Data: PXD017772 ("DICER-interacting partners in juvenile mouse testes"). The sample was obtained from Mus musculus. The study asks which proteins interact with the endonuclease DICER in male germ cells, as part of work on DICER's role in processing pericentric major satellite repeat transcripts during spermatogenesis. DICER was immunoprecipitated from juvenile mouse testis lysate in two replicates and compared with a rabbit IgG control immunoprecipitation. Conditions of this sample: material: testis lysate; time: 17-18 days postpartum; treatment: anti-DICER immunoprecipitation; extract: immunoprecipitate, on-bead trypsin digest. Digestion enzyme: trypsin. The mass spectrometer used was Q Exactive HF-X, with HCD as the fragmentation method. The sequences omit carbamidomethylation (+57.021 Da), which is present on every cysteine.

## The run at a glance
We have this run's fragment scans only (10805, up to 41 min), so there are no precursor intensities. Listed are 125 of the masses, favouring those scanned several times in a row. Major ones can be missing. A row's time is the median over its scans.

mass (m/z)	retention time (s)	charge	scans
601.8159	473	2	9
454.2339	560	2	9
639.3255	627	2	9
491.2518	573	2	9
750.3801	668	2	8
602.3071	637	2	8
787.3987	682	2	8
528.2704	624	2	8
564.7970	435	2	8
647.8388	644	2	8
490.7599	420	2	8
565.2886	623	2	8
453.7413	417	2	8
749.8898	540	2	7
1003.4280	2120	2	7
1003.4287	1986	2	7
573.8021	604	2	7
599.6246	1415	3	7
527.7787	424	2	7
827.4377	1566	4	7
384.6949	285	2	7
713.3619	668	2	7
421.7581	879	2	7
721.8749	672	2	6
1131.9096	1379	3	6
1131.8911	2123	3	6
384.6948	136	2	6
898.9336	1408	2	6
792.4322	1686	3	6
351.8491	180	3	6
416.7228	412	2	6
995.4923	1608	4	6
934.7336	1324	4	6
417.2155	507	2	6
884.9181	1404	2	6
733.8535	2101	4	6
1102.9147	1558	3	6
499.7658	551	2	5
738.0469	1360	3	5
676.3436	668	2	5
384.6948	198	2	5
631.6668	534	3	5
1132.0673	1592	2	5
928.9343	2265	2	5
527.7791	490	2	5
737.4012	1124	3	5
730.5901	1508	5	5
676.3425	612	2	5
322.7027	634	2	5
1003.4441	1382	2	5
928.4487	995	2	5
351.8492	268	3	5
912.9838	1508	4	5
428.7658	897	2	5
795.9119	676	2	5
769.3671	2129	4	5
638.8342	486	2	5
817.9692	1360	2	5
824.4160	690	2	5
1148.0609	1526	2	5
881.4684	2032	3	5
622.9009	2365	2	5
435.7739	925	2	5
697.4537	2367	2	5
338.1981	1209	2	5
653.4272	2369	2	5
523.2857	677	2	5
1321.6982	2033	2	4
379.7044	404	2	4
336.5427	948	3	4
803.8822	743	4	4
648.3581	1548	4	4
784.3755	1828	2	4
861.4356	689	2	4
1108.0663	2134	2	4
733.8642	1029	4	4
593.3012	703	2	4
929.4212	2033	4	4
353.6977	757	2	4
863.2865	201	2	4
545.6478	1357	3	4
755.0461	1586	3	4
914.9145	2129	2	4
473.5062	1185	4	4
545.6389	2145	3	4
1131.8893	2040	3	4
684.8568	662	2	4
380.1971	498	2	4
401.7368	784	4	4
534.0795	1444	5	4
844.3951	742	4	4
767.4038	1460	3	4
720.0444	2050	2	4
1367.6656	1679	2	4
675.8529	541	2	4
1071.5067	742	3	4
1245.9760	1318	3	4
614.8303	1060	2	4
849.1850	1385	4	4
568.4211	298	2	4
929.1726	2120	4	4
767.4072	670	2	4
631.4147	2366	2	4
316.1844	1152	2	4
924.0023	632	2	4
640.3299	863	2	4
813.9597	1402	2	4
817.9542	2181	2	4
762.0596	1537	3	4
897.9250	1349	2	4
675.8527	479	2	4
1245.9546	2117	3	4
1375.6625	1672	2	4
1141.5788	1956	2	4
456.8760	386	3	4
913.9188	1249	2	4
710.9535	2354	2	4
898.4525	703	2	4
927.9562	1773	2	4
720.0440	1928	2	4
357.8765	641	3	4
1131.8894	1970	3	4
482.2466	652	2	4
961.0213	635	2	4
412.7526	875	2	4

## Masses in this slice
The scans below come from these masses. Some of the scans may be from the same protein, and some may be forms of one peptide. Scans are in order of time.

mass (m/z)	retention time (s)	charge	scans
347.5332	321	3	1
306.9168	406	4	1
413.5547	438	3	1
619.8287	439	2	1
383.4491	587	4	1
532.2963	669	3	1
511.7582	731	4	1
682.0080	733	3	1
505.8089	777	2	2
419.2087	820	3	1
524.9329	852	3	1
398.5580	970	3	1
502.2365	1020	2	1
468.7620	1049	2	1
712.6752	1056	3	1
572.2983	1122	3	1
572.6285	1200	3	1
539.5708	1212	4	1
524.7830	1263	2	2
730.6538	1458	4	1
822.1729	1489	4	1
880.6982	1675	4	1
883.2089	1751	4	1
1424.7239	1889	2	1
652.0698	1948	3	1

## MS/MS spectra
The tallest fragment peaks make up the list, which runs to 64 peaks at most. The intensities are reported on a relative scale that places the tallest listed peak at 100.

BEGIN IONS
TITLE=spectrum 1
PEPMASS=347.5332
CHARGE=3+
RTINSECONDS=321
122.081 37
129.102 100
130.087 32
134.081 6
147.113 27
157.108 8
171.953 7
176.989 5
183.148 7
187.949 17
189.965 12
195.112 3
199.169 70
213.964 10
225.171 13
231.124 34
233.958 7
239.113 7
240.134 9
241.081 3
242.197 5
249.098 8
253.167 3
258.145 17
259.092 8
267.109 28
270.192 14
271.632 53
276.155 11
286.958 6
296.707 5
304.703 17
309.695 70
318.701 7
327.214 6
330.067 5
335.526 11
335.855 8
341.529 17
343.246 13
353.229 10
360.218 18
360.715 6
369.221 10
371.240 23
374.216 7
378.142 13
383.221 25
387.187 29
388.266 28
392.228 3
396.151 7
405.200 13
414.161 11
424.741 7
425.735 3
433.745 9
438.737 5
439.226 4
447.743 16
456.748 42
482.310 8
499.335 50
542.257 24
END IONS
Fragment matches:
y1 +K: 147.113
y2 +E: 276.155
y3 +E: 405.200
y4 +H: 542.257
y4^2: 271.632
b2 +RL: 270.192
b3 +T: 371.240
b4 +K: 499.335
b5^2 +H: 318.701
b6^2 +E: 383.221
b7^2 +E: 447.743
y1-H2O: 129.102
y1-NH3: 130.087
y2-H2O: 258.145
y3-H2O: 387.187
b2-NH3: 253.167
b3-H2O: 353.229
b4-NH3: 482.310
b5-H2O^2: 309.695
b6-H2O^2: 374.216
b7-H2O^2: 438.737
b7-NH3^2: 439.226
a2: 242.197
a3: 343.246
prec-H2O^3: 341.529
HE-CO internal: 239.113
EE-H2O internal: 241.081
HE-H2O internal: 249.098
EE internal: 259.092
HE internal: 267.109
HEE-H2O internal: 378.142
HEE internal: 396.151
Peptide matches:
1) RLTKHEEK, probability 99%
Protein: Large ribosomal subunit protein uL29 (Rpl35, Q6ZWV7)

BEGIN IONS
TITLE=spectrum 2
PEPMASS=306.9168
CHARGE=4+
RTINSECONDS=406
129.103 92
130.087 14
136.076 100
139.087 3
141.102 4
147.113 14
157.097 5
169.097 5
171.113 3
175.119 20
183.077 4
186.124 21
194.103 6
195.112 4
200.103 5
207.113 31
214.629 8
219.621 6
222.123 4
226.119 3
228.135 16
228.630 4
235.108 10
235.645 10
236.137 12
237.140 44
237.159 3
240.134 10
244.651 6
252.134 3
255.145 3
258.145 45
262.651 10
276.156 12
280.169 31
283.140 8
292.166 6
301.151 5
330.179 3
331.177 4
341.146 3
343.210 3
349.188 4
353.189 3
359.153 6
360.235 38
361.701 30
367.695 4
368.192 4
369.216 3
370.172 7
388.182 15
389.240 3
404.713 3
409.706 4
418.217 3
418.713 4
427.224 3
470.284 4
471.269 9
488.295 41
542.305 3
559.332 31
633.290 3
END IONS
Fragment matches:
y1 +K: 147.113
y2 +E: 276.156
y3 +I: 389.240
b2 +GK: 186.124
b3 +Y: 349.188
b7^2: 418.713
y1-H2O: 129.103
y1-NH3: 130.087
y2-H2O: 258.145
b2-NH3: 169.097
b3-H2O: 331.177
b7-H2O^2: 409.706
imm(Y): 136.076
Peptide matches:
1) GKYKEETIEK, probability 99%
Protein: Large ribosomal subunit protein uL24 (Rpl26, P61255)

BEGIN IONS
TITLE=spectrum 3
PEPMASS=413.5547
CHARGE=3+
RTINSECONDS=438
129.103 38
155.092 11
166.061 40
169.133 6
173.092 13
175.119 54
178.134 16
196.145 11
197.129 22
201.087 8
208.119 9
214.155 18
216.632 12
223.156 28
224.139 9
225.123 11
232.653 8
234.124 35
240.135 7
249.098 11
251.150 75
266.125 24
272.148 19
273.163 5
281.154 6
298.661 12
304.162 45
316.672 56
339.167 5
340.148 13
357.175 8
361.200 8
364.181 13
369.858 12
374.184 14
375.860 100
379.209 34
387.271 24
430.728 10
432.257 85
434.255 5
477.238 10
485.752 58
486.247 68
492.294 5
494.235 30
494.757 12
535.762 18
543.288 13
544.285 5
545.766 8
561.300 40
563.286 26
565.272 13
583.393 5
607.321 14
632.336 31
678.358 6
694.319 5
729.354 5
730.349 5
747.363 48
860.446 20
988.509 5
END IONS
Fragment matches:
y1 +R: 175.119
y2 +E: 304.162
y3 +K: 432.257
y3^2: 216.632
y4 +E: 561.300
y4^2: 281.154
y5 +A: 632.336
y5^2: 316.672
y6 +D: 747.363
y6^2: 374.184
y7 +L: 860.446
y7^2: 430.728
y8 +Q: 988.509
y8^2: 494.757
y9^2 +H: 563.286
y9^3: 375.860
b2 +LH: 251.150
b3 +Q: 379.209
b4 +L: 492.294
b5 +D: 607.321
b6 +A: 678.358
y3-NH3^2: 208.119
y4-H2O: 543.288
y4-H2O^2: 272.148
y6-H2O: 729.354
y8-H2O^2: 485.752
y8-NH3^2: 486.247
b3-H2O: 361.200
a2: 223.156
AE-CO internal: 173.092
AE internal: 201.087
HQ internal: 266.125
QLD internal: 357.175
HQLD internal: 494.235
Peptide matches:
1) LHQLDAEKER, probability 99%
Protein: Tripeptidyl-peptidase 2 (Tpp2, Q64514)

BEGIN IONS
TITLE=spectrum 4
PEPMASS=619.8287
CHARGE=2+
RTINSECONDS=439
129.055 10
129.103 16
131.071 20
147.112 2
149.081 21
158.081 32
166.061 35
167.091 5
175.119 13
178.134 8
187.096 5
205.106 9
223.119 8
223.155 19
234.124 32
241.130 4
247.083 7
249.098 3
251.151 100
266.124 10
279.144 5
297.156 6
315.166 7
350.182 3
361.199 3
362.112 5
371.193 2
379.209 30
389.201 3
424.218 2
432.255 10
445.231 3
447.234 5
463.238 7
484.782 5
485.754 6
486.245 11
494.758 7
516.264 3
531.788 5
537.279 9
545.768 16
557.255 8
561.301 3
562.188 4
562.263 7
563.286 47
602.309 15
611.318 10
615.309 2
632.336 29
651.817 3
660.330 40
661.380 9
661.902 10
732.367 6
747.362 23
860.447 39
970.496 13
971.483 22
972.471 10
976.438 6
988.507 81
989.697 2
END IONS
The same neutral mass as scan 3, at another charge and at about the same time. Recurring here: scan 3's y3, y4, y5, y6, y7, y8, y8^2 and y9^2.
Fragment matches:
y1 +R: 175.119
y3 +KE: 432.255
y4 +E: 561.301
y5 +A: 632.336
y6 +D: 747.362
y7 +L: 860.447
y8 +Q: 988.507
y8^2: 494.758
y9^2 +H: 563.286
b2 +LH: 251.151
b3 +Q: 379.209
y5-NH3: 615.309
y8-H2O: 970.496
y8-NH3: 971.483
y8-H2O^2: 485.754
y8-NH3^2: 486.245
b3-H2O: 361.199
a2: 223.155
prec-NH3^2: 611.318
HQ internal: 266.124
Peptide matches:
1) LHQLDAEKER, probability 99%
Protein: Tripeptidyl-peptidase 2 (Tpp2, Q64514)

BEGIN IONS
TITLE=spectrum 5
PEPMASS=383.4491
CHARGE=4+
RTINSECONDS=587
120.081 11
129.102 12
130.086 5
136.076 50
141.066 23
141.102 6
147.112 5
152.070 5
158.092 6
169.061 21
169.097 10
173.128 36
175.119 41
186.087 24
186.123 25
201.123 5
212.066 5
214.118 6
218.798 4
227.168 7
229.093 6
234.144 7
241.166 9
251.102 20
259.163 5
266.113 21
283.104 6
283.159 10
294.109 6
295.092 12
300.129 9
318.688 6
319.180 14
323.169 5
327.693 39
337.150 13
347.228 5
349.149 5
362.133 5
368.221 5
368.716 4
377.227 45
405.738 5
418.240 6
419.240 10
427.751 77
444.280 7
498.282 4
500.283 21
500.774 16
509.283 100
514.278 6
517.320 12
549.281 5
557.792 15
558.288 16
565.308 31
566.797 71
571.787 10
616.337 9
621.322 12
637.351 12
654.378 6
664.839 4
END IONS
Fragment matches:
y1 +R: 175.119
y4 +SVR: 517.320
y4^2: 259.163
y5 +H: 654.378
y5^2: 327.693
y5^3: 218.798
y6^2 +V: 377.227
y7^2 +T: 427.751
y8^2 +Y: 509.283
y9^2 +D: 566.797
b2 +AN: 186.087
b3 +N: 300.129
y5-NH3: 637.351
y5-H2O^2: 318.688
y5-NH3^2: 319.180
y6-H2O^2: 368.221
y6-NH3^2: 368.716
y7-NH3^2: 419.240
y8-NH3^2: 500.774
y9-H2O^2: 557.792
y9-NH3^2: 558.288
y11-NH3^2: 664.839
b2-NH3: 169.061
b3-NH3: 283.104
a2: 158.092
TV-CO internal: 173.128
NV-CO internal: 186.123
TV internal: 201.123
NV internal: 214.118
NN internal: 229.093
imm(Y): 136.076
Peptide matches:
1) ANNVDYTVHSVRR, probability 99%
Protein: Tripeptidyl-peptidase 2 (Tpp2, Q64514)

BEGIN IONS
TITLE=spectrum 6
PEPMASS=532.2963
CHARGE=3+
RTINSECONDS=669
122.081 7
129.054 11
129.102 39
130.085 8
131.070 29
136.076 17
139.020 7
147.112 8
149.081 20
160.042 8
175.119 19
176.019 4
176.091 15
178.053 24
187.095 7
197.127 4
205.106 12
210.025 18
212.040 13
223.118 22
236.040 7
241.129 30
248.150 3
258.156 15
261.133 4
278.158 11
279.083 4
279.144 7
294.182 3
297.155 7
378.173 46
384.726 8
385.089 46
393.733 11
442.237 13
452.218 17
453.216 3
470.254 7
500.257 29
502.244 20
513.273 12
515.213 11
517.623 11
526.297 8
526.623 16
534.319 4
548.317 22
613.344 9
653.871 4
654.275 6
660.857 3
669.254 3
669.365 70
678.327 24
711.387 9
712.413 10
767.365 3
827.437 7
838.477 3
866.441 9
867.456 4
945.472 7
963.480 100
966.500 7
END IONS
Fragment matches:
y1 +R: 175.119
y4 +PNN: 500.257
y5 +L: 613.344
y6 +V: 712.413
y7 +D: 827.437
y12^2: 669.365
b2 +TR: 258.156
b7^2: 384.726
b8^2 +D: 442.237
b10^2 +VL: 548.317
b12^2 +PN: 653.871
y8-NH3: 966.500
y12-NH3^2: 660.857
b2-NH3: 241.129
b8-NH3: 866.441
prec-H2O^3: 526.297
prec-NH3^3: 526.623
Peptide matches:
1) TRPLGSRDVLPNNR, probability 99%
Protein: Tripeptidyl-peptidase 2 (Tpp2, Q64514)

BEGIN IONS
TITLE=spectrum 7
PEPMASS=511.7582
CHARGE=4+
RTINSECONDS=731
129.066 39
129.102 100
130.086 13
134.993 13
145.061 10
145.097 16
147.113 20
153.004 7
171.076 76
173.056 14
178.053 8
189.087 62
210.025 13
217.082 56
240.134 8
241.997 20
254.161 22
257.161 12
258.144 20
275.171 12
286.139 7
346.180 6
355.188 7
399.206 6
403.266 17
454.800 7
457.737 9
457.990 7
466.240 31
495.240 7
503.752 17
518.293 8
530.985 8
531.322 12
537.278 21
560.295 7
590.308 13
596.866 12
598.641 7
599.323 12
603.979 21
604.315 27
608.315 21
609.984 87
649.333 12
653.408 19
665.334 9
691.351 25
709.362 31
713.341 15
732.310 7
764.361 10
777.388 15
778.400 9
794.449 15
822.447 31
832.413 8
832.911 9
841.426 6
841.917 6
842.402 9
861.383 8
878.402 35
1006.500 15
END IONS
Fragment matches:
y1 +K: 147.113
y2 +Q: 275.171
y3 +K: 403.266
y4 +D: 518.293
y5 +M: 649.333
y6 +D: 764.361
y7 +N: 878.402
y8 +K: 1006.500
y8^2: 503.752
y9^2 +I: 560.295
y16^3: 609.984
y16^4: 457.737
b2 +TD: 217.082
y1-H2O: 129.102
y1-NH3: 130.086
y2-H2O: 257.161
y2-NH3: 258.144
y7-NH3: 861.383
y8-NH3^2: 495.240
a2: 189.087
a3: 286.139
DPRP internal: 466.240
PRPDA internal: 537.278
PRPDAA internal: 608.315
y16^4 M+1: 457.990
Peptide matches:
1) TDPRPDAATIKNDMDKQK, probability 99%
Protein: Tripeptidyl-peptidase 2 (Tpp2, Q64514)

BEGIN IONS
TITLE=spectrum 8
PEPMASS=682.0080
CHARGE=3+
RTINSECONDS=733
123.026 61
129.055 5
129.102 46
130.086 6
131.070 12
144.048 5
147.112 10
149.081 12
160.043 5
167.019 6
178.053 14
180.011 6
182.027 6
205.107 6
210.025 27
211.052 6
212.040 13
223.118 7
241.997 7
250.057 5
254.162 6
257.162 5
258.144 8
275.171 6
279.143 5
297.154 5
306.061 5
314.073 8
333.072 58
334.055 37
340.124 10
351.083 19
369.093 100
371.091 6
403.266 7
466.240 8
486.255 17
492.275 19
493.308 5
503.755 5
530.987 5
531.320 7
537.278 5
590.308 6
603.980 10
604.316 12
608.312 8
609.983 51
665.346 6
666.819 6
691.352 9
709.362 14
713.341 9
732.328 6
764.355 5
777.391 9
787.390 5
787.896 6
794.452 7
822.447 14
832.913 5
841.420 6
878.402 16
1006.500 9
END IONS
Same neutral mass as scan 7, in a different charge state and at about the same time. Recurring here: scan 7's y1, y2, y3, y6, y7, y8, y8^2 and y16^3.
Fragment matches:
y1 +K: 147.112
y2 +Q: 275.171
y3 +K: 403.266
y6 +DMD: 764.355
y7 +N: 878.402
y8 +K: 1006.500
y8^2: 503.755
y14^2: 787.896
y16^3 +PR: 609.983
y1-H2O: 129.102
y1-NH3: 130.086
y2-H2O: 257.162
y2-NH3: 258.144
Peptide matches:
1) TDPRPDAATIKNDMDKQK, probability 90%
Protein: Tripeptidyl-peptidase 2 (Tpp2, Q64514)

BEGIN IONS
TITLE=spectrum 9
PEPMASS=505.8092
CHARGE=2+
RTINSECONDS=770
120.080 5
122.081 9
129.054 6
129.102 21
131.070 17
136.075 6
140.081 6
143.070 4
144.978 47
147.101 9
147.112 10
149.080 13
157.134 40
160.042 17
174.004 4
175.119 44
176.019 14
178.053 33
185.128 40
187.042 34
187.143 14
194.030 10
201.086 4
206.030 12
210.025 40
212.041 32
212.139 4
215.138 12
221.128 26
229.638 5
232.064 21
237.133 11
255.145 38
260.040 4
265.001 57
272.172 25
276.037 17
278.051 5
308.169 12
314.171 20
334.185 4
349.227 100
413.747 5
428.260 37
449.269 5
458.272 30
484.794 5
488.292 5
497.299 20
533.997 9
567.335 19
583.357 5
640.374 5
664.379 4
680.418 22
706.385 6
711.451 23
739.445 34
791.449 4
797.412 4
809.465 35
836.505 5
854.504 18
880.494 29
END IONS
Fragment matches:
y1 +R: 175.119
y2 +P: 272.172
y4 +GV: 428.260
y6^2 +LR: 349.227
y7^2 +E: 413.747
y8^2 +A: 449.269
b2 +LA: 185.128
b3 +E: 314.171
b5 +LR: 583.357
b6 +G: 640.374
b7 +V: 739.445
b8 +P: 836.505
y2-NH3: 255.145
y5-NH3: 567.335
y6-NH3: 680.418
y7-NH3: 809.465
y8-NH3: 880.494
a2: 157.134
a7: 711.451
prec-NH3^2: 497.299
AE internal: 201.086
Peptide matches:
1) LAELRGVPR, probability 99%
Protein: Dihydropyrimidinase-related protein 2 (Dpysl2, O08553)

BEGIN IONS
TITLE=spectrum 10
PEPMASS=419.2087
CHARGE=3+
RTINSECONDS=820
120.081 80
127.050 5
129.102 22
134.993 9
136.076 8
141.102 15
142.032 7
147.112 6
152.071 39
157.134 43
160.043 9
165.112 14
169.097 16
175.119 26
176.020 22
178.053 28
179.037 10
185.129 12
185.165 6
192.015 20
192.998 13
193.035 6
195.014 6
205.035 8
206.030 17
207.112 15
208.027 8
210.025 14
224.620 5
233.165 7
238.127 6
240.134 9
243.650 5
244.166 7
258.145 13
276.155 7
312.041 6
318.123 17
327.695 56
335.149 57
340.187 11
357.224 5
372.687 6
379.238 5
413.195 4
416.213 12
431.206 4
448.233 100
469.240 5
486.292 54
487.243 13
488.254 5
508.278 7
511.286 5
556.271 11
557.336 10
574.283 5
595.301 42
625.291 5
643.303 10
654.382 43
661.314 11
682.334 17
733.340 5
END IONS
Fragment matches:
y1 +R: 175.119
y2 +C: 335.149
y3 +L: 448.233
y3^2: 224.620
y4 +F: 595.301
y5 +S: 682.334
b2 +KE: 258.145
b4 +TG: 416.213
b6 +AS: 574.283
b7 +S: 661.314
y2-NH3: 318.123
y3-NH3: 431.206
b2-H2O: 240.134
b5-H2O: 469.240
b6-H2O: 556.271
b7-H2O: 643.303
imm(F): 120.081
Peptide matches:
1) KETGASSFLCR, probability 99%
Protein: Tripeptidyl-peptidase 2 (Tpp2, Q64514)

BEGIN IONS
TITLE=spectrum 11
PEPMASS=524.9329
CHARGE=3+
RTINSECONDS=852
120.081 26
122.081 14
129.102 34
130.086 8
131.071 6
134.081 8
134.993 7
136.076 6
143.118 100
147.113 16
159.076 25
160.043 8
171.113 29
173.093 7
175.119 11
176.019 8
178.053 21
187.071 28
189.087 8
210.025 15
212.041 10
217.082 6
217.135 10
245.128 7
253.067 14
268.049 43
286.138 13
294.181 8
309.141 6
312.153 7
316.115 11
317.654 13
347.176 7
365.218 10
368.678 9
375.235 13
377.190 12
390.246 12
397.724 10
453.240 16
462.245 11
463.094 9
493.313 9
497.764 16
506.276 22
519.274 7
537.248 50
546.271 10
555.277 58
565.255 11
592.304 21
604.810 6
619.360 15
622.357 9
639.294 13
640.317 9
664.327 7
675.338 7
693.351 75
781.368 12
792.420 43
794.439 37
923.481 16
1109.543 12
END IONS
Fragment matches:
y1 +K: 147.113
y3 +RS: 390.246
y5 +SD: 592.304
y6 +T: 693.351
y6^2: 347.176
y7 +V: 792.420
b4: 537.248
b5^2 +P: 317.654
b6 +F: 781.368
y1-H2O: 129.102
y1-NH3: 130.086
y6-H2O: 675.338
b5-NH3^2: 309.141
imm(F): 120.081
Peptide matches:
1) M[Oxidation]KFNPFVTSDRSK, probability 99%
Protein: Large ribosomal subunit protein uL24 (Rpl26, P61255)

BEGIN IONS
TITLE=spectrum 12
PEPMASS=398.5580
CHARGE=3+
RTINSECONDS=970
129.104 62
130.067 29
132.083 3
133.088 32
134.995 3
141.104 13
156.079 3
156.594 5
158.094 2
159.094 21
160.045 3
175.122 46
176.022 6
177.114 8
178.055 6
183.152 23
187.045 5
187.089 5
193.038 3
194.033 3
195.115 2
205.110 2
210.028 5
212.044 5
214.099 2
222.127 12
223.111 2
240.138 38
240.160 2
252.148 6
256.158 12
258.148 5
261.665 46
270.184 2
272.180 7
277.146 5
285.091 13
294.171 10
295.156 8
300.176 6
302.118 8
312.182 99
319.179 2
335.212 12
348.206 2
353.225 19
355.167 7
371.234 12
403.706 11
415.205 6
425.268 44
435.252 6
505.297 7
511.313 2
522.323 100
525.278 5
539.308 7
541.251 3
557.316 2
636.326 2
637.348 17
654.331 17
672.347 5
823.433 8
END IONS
Fragment matches:
y1 +R: 175.122
y2 +H: 312.182
y2^2: 156.594
y3 +I: 425.268
y4 +P: 522.323
y4^2: 261.665
y5 +D: 637.348
y5^2: 319.179
y6 +W: 823.433
b2 +EK: 258.148
b3 +I: 371.234
b4 +W: 557.316
b5 +D: 672.347
y1-NH3: 158.094
y2-H2O: 294.171
y2-NH3: 295.156
y4-NH3: 505.297
y6-NH3^2: 403.706
b2-H2O: 240.138
b3-H2O: 353.225
b3-H2O^2: 177.114
b4-H2O: 539.308
b5-H2O: 654.331
IW-CO internal: 272.180
IW internal: 300.176
WD internal: 302.118
PIH internal: 348.206
IWD internal: 415.205
imm(W): 159.094
Peptide matches:
1) EKIWDPIHR, probability 90%
Protein: Tripeptidyl-peptidase 2 (Tpp2, Q64514)

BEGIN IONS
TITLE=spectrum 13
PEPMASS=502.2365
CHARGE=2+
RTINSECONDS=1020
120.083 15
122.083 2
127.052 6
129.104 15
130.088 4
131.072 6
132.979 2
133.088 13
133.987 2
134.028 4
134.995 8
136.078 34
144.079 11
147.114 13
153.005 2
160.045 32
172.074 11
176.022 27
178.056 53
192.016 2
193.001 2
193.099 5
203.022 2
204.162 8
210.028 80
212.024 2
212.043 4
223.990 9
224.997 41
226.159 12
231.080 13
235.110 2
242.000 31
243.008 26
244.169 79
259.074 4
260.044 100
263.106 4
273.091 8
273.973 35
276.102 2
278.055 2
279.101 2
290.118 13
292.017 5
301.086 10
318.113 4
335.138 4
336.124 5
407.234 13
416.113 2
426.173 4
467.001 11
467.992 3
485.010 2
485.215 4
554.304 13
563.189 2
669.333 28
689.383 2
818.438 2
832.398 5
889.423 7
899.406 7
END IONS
Fragment matches:
y1 +K: 147.114
y2 +P: 244.169
y3 +Y: 407.234
y4 +F: 554.304
y5 +D: 669.333
y6 +Y: 832.398
y7 +G: 889.423
b2 +NG: 172.074
b3 +Y: 335.138
y1-H2O: 129.104
y1-NH3: 130.088
y2-H2O: 226.159
b3-NH3: 318.113
a2: 144.079
GYD internal: 336.124
YDF internal: 426.173
imm(F): 120.083
imm(Y): 136.078
Peptide matches:
1) NGYDFYPK, probability 90%
Protein: Tripeptidyl-peptidase 2 (Tpp2, Q64514)

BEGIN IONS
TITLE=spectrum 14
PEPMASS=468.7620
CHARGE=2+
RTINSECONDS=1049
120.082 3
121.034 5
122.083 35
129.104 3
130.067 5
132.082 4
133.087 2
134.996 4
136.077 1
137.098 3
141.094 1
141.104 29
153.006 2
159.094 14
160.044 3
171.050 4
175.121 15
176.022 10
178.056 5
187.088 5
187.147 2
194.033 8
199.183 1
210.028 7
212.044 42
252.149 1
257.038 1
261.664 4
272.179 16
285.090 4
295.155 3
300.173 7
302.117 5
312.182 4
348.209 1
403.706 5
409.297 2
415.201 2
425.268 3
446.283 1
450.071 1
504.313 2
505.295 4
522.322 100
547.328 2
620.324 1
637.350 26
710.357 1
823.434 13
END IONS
Compared with scan 12, the neutral mass is about 257.14 Da lighter. The peaks in common include scan 12's y1, y2, y3, y4, y4^2, y5 and y6. Moved by the same mass: scan 12's b4 to 300.173 (b2 here), b5 to 415.201 (b3 here).
Fragment matches:
y1 +R: 175.121
y2 +H: 312.182
y3 +I: 425.268
y4 +P: 522.322
y4^2: 261.664
y5 +D: 637.350
y6 +W: 823.434
b2 +IW: 300.173
b3 +D: 415.201
y2-NH3: 295.155
y4-H2O: 504.313
y4-NH3: 505.295
y5-NH3: 620.324
y6-NH3^2: 403.706
a2: 272.179
WD internal: 302.117
PIH internal: 348.209
imm(W): 159.094
Peptide matches:
1) IWDPIHR, probability 90%
Protein: Tripeptidyl-peptidase 2 (Tpp2, Q64514)

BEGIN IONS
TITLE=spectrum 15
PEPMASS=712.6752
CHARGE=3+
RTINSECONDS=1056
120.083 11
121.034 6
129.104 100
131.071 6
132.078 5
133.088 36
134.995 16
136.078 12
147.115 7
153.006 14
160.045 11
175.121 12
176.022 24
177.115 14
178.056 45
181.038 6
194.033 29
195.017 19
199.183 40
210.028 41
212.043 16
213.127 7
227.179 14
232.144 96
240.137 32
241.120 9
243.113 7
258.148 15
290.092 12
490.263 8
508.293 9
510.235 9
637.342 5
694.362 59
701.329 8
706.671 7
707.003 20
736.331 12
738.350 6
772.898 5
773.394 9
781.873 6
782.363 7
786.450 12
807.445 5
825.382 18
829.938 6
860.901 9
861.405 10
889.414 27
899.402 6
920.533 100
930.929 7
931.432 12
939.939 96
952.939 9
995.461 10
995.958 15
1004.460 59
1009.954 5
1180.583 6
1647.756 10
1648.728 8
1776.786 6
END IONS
Fragment matches:
y1 +R: 175.121
y2 +G: 232.144
y4 +YD: 510.235
y6 +PE: 736.331
y7 +Y: 899.402
y11^2: 738.350
y12^2 +S: 781.873
y13^2 +S: 825.382
y14^2 +A: 860.901
y15^2 +G: 889.414
y16^2 +T: 939.939
y17^2 +E: 1004.460
b2 +KE: 258.148
b16^2: 952.939
y16-H2O^2: 930.929
y16-NH3^2: 931.432
y17-H2O^2: 995.461
b2-H2O: 240.137
b2-NH3: 241.120
prec-H2O^3: 706.671
prec-NH3^3: 707.003
imm(F): 120.083
imm(Y): 136.078
y14^2 M+1: 861.405
y17-H2O^2 M+1: 995.958
Peptide matches:
1) KETGASSFLCRYPEYDGR, probability 90%
Protein: Tripeptidyl-peptidase 2 (Tpp2, Q64514)

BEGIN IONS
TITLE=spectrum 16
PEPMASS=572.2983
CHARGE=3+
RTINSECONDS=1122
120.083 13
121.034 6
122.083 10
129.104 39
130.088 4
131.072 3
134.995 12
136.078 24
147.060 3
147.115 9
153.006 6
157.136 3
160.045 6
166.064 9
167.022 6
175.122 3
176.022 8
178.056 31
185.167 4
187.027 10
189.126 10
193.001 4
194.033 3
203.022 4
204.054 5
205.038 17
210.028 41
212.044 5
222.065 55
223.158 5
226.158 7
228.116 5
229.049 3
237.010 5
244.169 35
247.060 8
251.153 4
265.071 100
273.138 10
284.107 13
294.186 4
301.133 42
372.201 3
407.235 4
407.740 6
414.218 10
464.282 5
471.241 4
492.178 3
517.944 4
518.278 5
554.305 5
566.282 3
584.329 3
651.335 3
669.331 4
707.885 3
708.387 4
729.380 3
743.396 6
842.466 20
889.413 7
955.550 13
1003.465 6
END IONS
Against scan 13, the neutral mass is about 711.41 Da heavier. The peaks in common include that scan's y1, y2, y3, y4, y5 and y7.
Fragment matches:
y1 +K: 147.115
y2 +P: 244.169
y3 +Y: 407.235
y4 +F: 554.305
y5 +D: 669.331
y7 +GY: 889.413
y8 +N: 1003.465
y9^2 +K: 566.282
y11^2 +GI: 651.335
y12^2 +I: 707.885
y13^3 +H: 517.944
b2 +YH: 301.133
b3 +I: 414.218
b4 +G: 471.241
b5 +I: 584.329
y1-H2O: 129.104
y1-NH3: 130.088
y2-H2O: 226.158
a2: 273.138
imm(F): 120.083
imm(Y): 136.078
y13^3 M+1: 518.278
y12^2 M+1: 708.387
Peptide matches:
1) YHIGIKNGYDFYPK, probability 90%
Protein: Tripeptidyl-peptidase 2 (Tpp2, Q64514)

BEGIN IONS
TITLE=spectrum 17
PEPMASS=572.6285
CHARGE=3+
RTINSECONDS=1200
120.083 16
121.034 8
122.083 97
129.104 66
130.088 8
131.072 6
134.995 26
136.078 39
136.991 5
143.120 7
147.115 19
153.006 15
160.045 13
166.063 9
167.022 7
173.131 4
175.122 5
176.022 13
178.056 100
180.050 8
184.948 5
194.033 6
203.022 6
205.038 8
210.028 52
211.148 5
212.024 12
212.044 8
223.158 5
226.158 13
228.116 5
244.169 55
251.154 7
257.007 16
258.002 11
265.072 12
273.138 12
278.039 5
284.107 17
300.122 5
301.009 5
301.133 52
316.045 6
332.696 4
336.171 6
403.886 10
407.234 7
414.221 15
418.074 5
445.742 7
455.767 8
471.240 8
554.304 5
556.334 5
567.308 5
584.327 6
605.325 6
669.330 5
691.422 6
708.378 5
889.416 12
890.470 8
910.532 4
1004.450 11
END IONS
Compared with scan 16, this peptide measures about 0.99 Da heavier. Recurring here: that scan's b4, b5, y1, y2, y3, y4, y5 and y7. Shifted by that mass, divided by the ion's charge: scan 16's y8 to 1004.450, y12^2 to 708.378.
Fragment matches:
y1 +K: 147.115
y2 +P: 244.169
y3 +Y: 407.234
y4 +F: 554.304
y5 +D: 669.330
y7 +GY: 889.416
y8 +N[Deamidated]: 1004.450
y12^2: 708.378
b2 +YH: 301.133
b3 +I: 414.221
b4 +G: 471.240
b5 +I: 584.327
y1-H2O: 129.104
y1-NH3: 130.088
y2-H2O: 226.158
a2: 273.138
a5: 556.334
imm(F): 120.083
imm(Y): 136.078
Peptide matches:
1) YHIGIKN[Deamidated]GYDFYPK, probability 70%
2) YHIGIKNGYDFYPK picked at isotope +1, probability 20%
Protein: Tripeptidyl-peptidase 2 (Tpp2, Q64514)

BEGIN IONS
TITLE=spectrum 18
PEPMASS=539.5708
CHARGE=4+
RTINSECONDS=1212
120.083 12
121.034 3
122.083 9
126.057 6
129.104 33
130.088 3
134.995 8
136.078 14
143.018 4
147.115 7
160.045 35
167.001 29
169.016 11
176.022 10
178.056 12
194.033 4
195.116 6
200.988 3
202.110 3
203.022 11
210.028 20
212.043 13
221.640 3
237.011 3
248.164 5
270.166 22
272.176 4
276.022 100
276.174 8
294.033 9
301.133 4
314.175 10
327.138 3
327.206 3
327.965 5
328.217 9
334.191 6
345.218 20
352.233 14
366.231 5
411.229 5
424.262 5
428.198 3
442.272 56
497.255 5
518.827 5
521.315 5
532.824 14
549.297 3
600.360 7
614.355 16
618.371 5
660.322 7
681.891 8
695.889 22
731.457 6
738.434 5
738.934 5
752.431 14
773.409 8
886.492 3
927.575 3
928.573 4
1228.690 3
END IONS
Fragment matches:
y1 +K: 147.115
y2 +T: 248.164
y3 +P: 345.218
y4 +P: 442.272
y4^2: 221.640
y5^2 +P: 270.166
y10: 1228.690
b2 +FK: 276.174
b5 +KDV: 618.371
b6 +I: 731.457
b6^2: 366.231
b8 +PV: 927.575
b9^2 +H: 532.824
b10^2 +Y: 614.355
b11^2 +Y: 695.889
b12^2 +L: 752.431
y1-H2O: 129.104
y1-NH3: 130.088
y3-H2O: 327.206
y4-H2O: 424.262
y5-H2O: 521.315
b5-H2O: 600.360
PVH internal: 334.191
PVHY internal: 497.255
PVHYY internal: 660.322
PVHYYL internal: 773.409
imm(F): 120.083
imm(Y): 136.078
b8 M+1: 928.573
Peptide matches:
1) FKKDVIPVHYYLIPPPTK, probability 90%
Protein: Tripeptidyl-peptidase 2 (Tpp2, Q64514)

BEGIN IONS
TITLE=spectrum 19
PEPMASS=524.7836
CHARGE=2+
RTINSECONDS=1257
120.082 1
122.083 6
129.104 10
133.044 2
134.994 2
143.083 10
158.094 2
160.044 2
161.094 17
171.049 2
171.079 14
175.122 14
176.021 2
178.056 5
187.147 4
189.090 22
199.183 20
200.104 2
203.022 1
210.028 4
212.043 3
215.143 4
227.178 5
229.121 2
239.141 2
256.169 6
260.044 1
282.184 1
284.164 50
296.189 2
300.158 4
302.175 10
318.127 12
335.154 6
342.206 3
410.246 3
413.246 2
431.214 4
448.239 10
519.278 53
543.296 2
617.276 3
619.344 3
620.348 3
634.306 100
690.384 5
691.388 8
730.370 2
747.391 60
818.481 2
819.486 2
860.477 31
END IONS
Fragment matches:
y1 +R: 175.122
y2 +C: 335.154
y3 +L: 448.239
y4 +A: 519.278
y5 +D: 634.306
y6 +I: 747.391
y7 +L: 860.477
b2 +ST: 189.090
b3 +L: 302.175
y1-NH3: 158.094
y2-NH3: 318.127
y3-NH3: 431.214
y5-NH3: 617.276
y6-NH3: 730.370
b2-H2O: 171.079
b3-H2O: 284.164
a2: 161.094
TL-CO internal: 187.147
LI-CO internal: 199.183
TL internal: 215.143
LI internal: 227.178
ID internal: 229.121
IDA internal: 300.158
LID internal: 342.206
LIDA internal: 413.246
imm(C(cam)): 133.044
Peptide matches:
1) STLIDALCR, probability 90%
Protein: Tripeptidyl-peptidase 2 (Tpp2, Q64514)

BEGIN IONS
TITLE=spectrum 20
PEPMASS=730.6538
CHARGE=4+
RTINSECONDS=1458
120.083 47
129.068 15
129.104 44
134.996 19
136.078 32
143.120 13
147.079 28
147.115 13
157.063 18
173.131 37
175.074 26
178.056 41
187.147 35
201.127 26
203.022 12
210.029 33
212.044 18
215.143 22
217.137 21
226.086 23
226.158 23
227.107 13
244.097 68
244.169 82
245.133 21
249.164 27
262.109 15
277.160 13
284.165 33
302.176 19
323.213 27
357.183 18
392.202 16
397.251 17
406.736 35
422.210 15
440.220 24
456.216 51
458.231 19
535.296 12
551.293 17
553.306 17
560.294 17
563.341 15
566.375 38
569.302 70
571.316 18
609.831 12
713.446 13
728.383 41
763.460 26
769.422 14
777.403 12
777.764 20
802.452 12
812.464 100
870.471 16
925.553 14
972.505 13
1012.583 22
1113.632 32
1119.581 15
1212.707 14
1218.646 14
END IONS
Fragment matches:
y1 +K: 147.115
y2 +P: 244.169
y7: 812.464
y7^2: 406.736
y8 +L: 925.553
y9 +S: 1012.583
y10 +T: 1113.632
y11 +V: 1212.707
y14^2 +PFF: 802.452
y20^3: 777.764
b2 +SS: 175.074
b3 +S: 262.109
y1-H2O: 129.104
y2-H2O: 226.158
b2-H2O: 157.063
b3-H2O: 244.097
b4-H2O: 357.183
b5-H2O: 458.231
b6-H2O: 571.316
a2: 147.079
SLT-H2O internal: 284.165
SLT internal: 302.176
PPK internal: 323.213
PFF internal: 392.202
PDDK internal: 456.216
PDDKI internal: 569.302
PPKYNQ internal: 728.383
imm(F): 120.083
imm(Y): 136.078
Peptide matches:
1) SSSLTLPPKYNQPFFVTSLPDDKIPK, probability 90%
Protein: Tripeptidyl-peptidase 2 (Tpp2, Q64514)

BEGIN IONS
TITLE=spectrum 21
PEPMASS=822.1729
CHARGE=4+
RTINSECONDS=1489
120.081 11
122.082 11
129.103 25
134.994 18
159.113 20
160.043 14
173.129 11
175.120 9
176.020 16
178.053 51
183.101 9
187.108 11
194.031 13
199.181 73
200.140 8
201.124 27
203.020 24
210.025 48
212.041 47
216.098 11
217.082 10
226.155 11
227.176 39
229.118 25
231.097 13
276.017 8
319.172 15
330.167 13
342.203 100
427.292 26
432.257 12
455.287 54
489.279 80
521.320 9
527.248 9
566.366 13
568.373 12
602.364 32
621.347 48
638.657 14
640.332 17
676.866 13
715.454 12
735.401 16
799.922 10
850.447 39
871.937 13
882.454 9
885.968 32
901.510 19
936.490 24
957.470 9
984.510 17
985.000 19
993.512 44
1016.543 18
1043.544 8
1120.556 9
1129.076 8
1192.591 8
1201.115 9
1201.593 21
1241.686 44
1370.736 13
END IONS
Fragment matches:
y1 +R: 175.120
y3 +SG: 319.172
y4 +L: 432.257
y5 +G: 489.279
y6 +I: 602.364
y7 +I: 715.454
y9 +GE: 901.510
y10 +D: 1016.543
y12 +PK: 1241.686
y12^2: 621.347
y13 +E: 1370.736
y14^2 +V: 735.401
y15^2 +E: 799.922
y16^2 +T: 850.447
y17^2 +A: 885.968
y18^2 +T: 936.490
y19^2 +N: 993.512
y22^2 +GDV: 1129.076
b2 +II: 227.176
b3 +D: 342.203
b4 +I: 455.287
b5 +I: 568.373
b12: 1201.593
y13-H2O^2: 676.866
y19-H2O^2: 984.510
y19-NH3^2: 985.000
y22-NH3^2: 1120.556
y24-NH3^2: 1192.591
a2: 199.181
a4: 427.292
LS-CO internal: 173.129
LS internal: 201.124
NT internal: 216.098
DT internal: 217.082
PK internal: 226.155
ID internal: 229.118
TE internal: 231.097
IDT internal: 330.167
PKDGE internal: 527.248
PKDGEI internal: 640.332
Peptide matches:
1) IIDIIDTTGSGDVNTATEVEPKDGEIIGLSGR, probability 99%
Protein: Tripeptidyl-peptidase 2 (Tpp2, Q64514)

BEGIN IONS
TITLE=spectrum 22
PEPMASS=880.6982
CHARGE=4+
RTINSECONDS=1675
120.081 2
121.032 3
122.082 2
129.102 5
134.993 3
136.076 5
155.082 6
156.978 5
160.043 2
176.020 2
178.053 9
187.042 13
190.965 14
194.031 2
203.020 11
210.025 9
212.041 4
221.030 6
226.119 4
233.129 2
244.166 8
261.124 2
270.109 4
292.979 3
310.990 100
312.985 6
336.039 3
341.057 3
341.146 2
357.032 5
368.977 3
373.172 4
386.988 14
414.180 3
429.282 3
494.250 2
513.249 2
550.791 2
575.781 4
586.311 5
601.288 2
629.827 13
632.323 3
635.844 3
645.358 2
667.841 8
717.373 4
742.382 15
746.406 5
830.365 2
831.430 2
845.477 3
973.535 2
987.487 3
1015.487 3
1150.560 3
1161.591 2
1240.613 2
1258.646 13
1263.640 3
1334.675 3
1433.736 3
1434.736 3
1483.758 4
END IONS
Fragment matches:
y2 +PK: 244.166
y4 +GK: 429.282
y6 +TD: 645.358
y7 +T: 746.406
y8 +V: 845.477
y9 +Q: 973.535
y11 +GM: 1161.591
y12 +P: 1258.646
y12^2: 629.827
y15 +PGA: 1483.758
y15^2: 742.382
b2 +YP: 261.124
b10: 1150.560
b10^2: 575.781
b11 +I: 1263.640
b11^2: 632.323
b12 +A: 1334.675
b12^2: 667.841
b13 +V: 1433.736
b13^2: 717.373
b15^2 +LD: 831.430
y1-H2O: 129.102
a2: 233.129
PGA internal: 226.119
DPG internal: 270.109
DPGA internal: 341.146
DTGV internal: 373.172
PGMQ internal: 414.180
PGMQV internal: 513.249
imm(Y): 136.076
b13 M+1: 1434.736
Peptide matches:
1) YPEYDGRGVLIAVLDTGVDPGAPGMQVTTDGKPK picked at isotope +3, probability 90%
Protein: Tripeptidyl-peptidase 2 (Tpp2, Q64514)

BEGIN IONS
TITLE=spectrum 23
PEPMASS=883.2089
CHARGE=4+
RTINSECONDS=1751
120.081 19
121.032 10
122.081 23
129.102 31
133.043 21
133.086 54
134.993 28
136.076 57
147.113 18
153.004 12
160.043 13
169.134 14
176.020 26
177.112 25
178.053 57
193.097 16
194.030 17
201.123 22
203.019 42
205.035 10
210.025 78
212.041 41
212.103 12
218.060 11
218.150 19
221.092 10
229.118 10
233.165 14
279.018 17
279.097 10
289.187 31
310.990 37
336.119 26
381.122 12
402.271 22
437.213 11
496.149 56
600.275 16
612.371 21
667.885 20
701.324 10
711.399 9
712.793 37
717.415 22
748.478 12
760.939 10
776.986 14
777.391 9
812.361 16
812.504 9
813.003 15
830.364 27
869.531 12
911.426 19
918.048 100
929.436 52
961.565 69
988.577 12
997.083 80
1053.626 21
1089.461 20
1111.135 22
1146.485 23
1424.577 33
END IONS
Fragment matches:
y1 +K: 147.113
y2 +A: 218.150
y3 +A: 289.187
y4 +I: 402.271
y14^2: 748.478
y15^2 +G: 776.986
y16^2 +A: 812.504
y18^2 +PN: 918.048
y18^3: 612.371
y19^2 +S: 961.565
y20^2 +A: 997.083
y21^2 +I: 1053.626
y22^2 +D: 1111.135
b4: 437.213
b5 +Y: 600.275
b6 +T: 701.324
b7 +E: 830.364
b8 +V: 929.436
b9 +C: 1089.461
b10 +G: 1146.485
b12 +YD: 1424.577
b12^2: 712.793
y1-H2O: 129.102
y2-NH3: 201.123
y20-NH3^2: 988.577
b7-H2O: 812.361
b8-H2O: 911.426
GY-CO internal: 193.097
PN internal: 212.103
CG internal: 218.060
GY internal: 221.092
EV internal: 229.118
YD internal: 279.097
GYD internal: 336.119
CGY internal: 381.122
CGYD internal: 496.149
imm(F): 120.081
imm(C(cam)): 133.043
imm(Y): 136.076
y16^2 M+1: 813.003
Peptide matches:
1) EGLHYTEVCGYDIASPNAGPLFRVPITAVIAAK, probability 99%
Protein: Tripeptidyl-peptidase 2 (Tpp2, Q64514)

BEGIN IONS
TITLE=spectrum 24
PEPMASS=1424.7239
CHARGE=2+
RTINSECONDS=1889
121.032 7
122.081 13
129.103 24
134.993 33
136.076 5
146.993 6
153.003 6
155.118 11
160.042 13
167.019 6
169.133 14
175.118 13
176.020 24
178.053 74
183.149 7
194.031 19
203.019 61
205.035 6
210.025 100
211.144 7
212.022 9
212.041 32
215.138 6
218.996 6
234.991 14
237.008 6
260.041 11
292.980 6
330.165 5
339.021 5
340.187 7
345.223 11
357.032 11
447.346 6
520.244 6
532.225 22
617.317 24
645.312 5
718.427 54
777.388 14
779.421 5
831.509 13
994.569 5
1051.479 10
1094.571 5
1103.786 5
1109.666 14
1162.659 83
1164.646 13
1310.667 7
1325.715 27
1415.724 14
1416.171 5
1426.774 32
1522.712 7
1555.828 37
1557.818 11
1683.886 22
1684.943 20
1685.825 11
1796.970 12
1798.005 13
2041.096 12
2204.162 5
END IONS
Fragment matches:
y1 +R: 175.118
y3 +VA: 345.223
y6 +PLY: 718.427
y7 +L: 831.509
y8 +Y: 994.569
y10 +PA: 1162.659
y11 +Y: 1325.715
y12 +T: 1426.774
y13 +E: 1555.828
y14 +K: 1683.886
y15 +L: 1796.970
y17 +N[Deamidated]E: 2041.096
y18 +Y: 2204.162
y22^2: 1310.667
b5: 532.225
b6 +I: 645.312
a6: 617.317
prec-H2O^2: 1415.724
TDI internal: 330.165
imm(Y): 136.076
Peptide matches:
1) LDSTDIYN[Deamidated]ELKETYPAYLPLYVAR, probability 55%
2) LDSTDIYNELKETYPAYLPLYVAR picked at isotope +1, probability 35%
Protein: Tripeptidyl-peptidase 2 (Tpp2, Q64514)

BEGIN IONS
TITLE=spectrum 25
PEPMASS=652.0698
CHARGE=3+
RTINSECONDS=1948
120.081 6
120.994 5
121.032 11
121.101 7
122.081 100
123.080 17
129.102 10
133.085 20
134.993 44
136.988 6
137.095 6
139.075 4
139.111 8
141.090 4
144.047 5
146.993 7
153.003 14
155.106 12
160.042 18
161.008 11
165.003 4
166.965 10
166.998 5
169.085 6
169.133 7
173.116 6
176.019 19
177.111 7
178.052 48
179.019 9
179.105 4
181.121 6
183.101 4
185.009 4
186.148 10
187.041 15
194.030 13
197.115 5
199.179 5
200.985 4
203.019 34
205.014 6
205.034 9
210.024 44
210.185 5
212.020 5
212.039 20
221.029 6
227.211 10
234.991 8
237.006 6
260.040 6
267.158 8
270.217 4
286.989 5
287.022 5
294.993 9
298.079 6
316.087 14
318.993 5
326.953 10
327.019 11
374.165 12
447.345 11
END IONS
Fragment matches: nothing assigned
Peptide matches: no confident match

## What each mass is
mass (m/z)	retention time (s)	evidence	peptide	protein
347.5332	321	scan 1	RLTKHEEK	Rpl35
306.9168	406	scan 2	GKYKEETIEK	Rpl26
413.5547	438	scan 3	LHQLDAEKER	Tpp2
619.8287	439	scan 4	LHQLDAEKER	Tpp2
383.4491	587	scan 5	ANNVDYTVHSVRR	Tpp2
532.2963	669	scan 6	TRPLGSRDVLPNNR	Tpp2
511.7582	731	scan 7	TDPRPDAATIKNDMDKQK	Tpp2
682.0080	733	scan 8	TDPRPDAATIKNDMDKQK	Tpp2
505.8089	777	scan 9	LAELRGVPR	Dpysl2
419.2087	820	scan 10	KETGASSFLCR	Tpp2
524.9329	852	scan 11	M[Oxidation]KFNPFVTSDRSK	Rpl26
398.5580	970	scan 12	EKIWDPIHR	Tpp2
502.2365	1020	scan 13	NGYDFYPK	Tpp2
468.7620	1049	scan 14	IWDPIHR	Tpp2
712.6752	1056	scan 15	KETGASSFLCRYPEYDGR	Tpp2
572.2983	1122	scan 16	YHIGIKNGYDFYPK	Tpp2
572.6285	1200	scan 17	YHIGIKN[Deamidated]GYDFYPK (uncertain)	Tpp2
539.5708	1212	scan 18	FKKDVIPVHYYLIPPPTK	Tpp2
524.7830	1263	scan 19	STLIDALCR	Tpp2
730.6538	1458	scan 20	SSSLTLPPKYNQPFFVTSLPDDKIPK	Tpp2
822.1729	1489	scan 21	IIDIIDTTGSGDVNTATEVEPKDGEIIGLSGR	Tpp2
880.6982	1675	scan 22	YPEYDGRGVLIAVLDTGVDPGAPGMQVTTDGKPK picked at isotope +3	Tpp2
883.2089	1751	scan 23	EGLHYTEVCGYDIASPNAGPLFRVPITAVIAAK	Tpp2
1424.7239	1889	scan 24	LDSTDIYN[Deamidated]ELKETYPAYLPLYVAR (uncertain)	Tpp2
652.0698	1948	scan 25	not assigned	-

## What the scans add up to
- Scans 2 and 11: 2 peptides of Large ribosomal subunit protein uL24 (Rpl26, P61255). These scans cover residues 1-13 and 133-142 of its 145 residues.
- Scans 3, 4, 5, 6, 7, 8, 10, 12, 13, 14, 15, 16, 17, 18, 19, 20, 21, 22, 23 and 24: 17 peptides of Tripeptidyl-peptidase 2 (Tpp2, Q64514). These scans cover residues 19-95, 110-123, 135-143, 468-480, 606-638, 804-817, 936-961, 995-1012, 1049-1082 and 1113-1139 of its 1262 residues.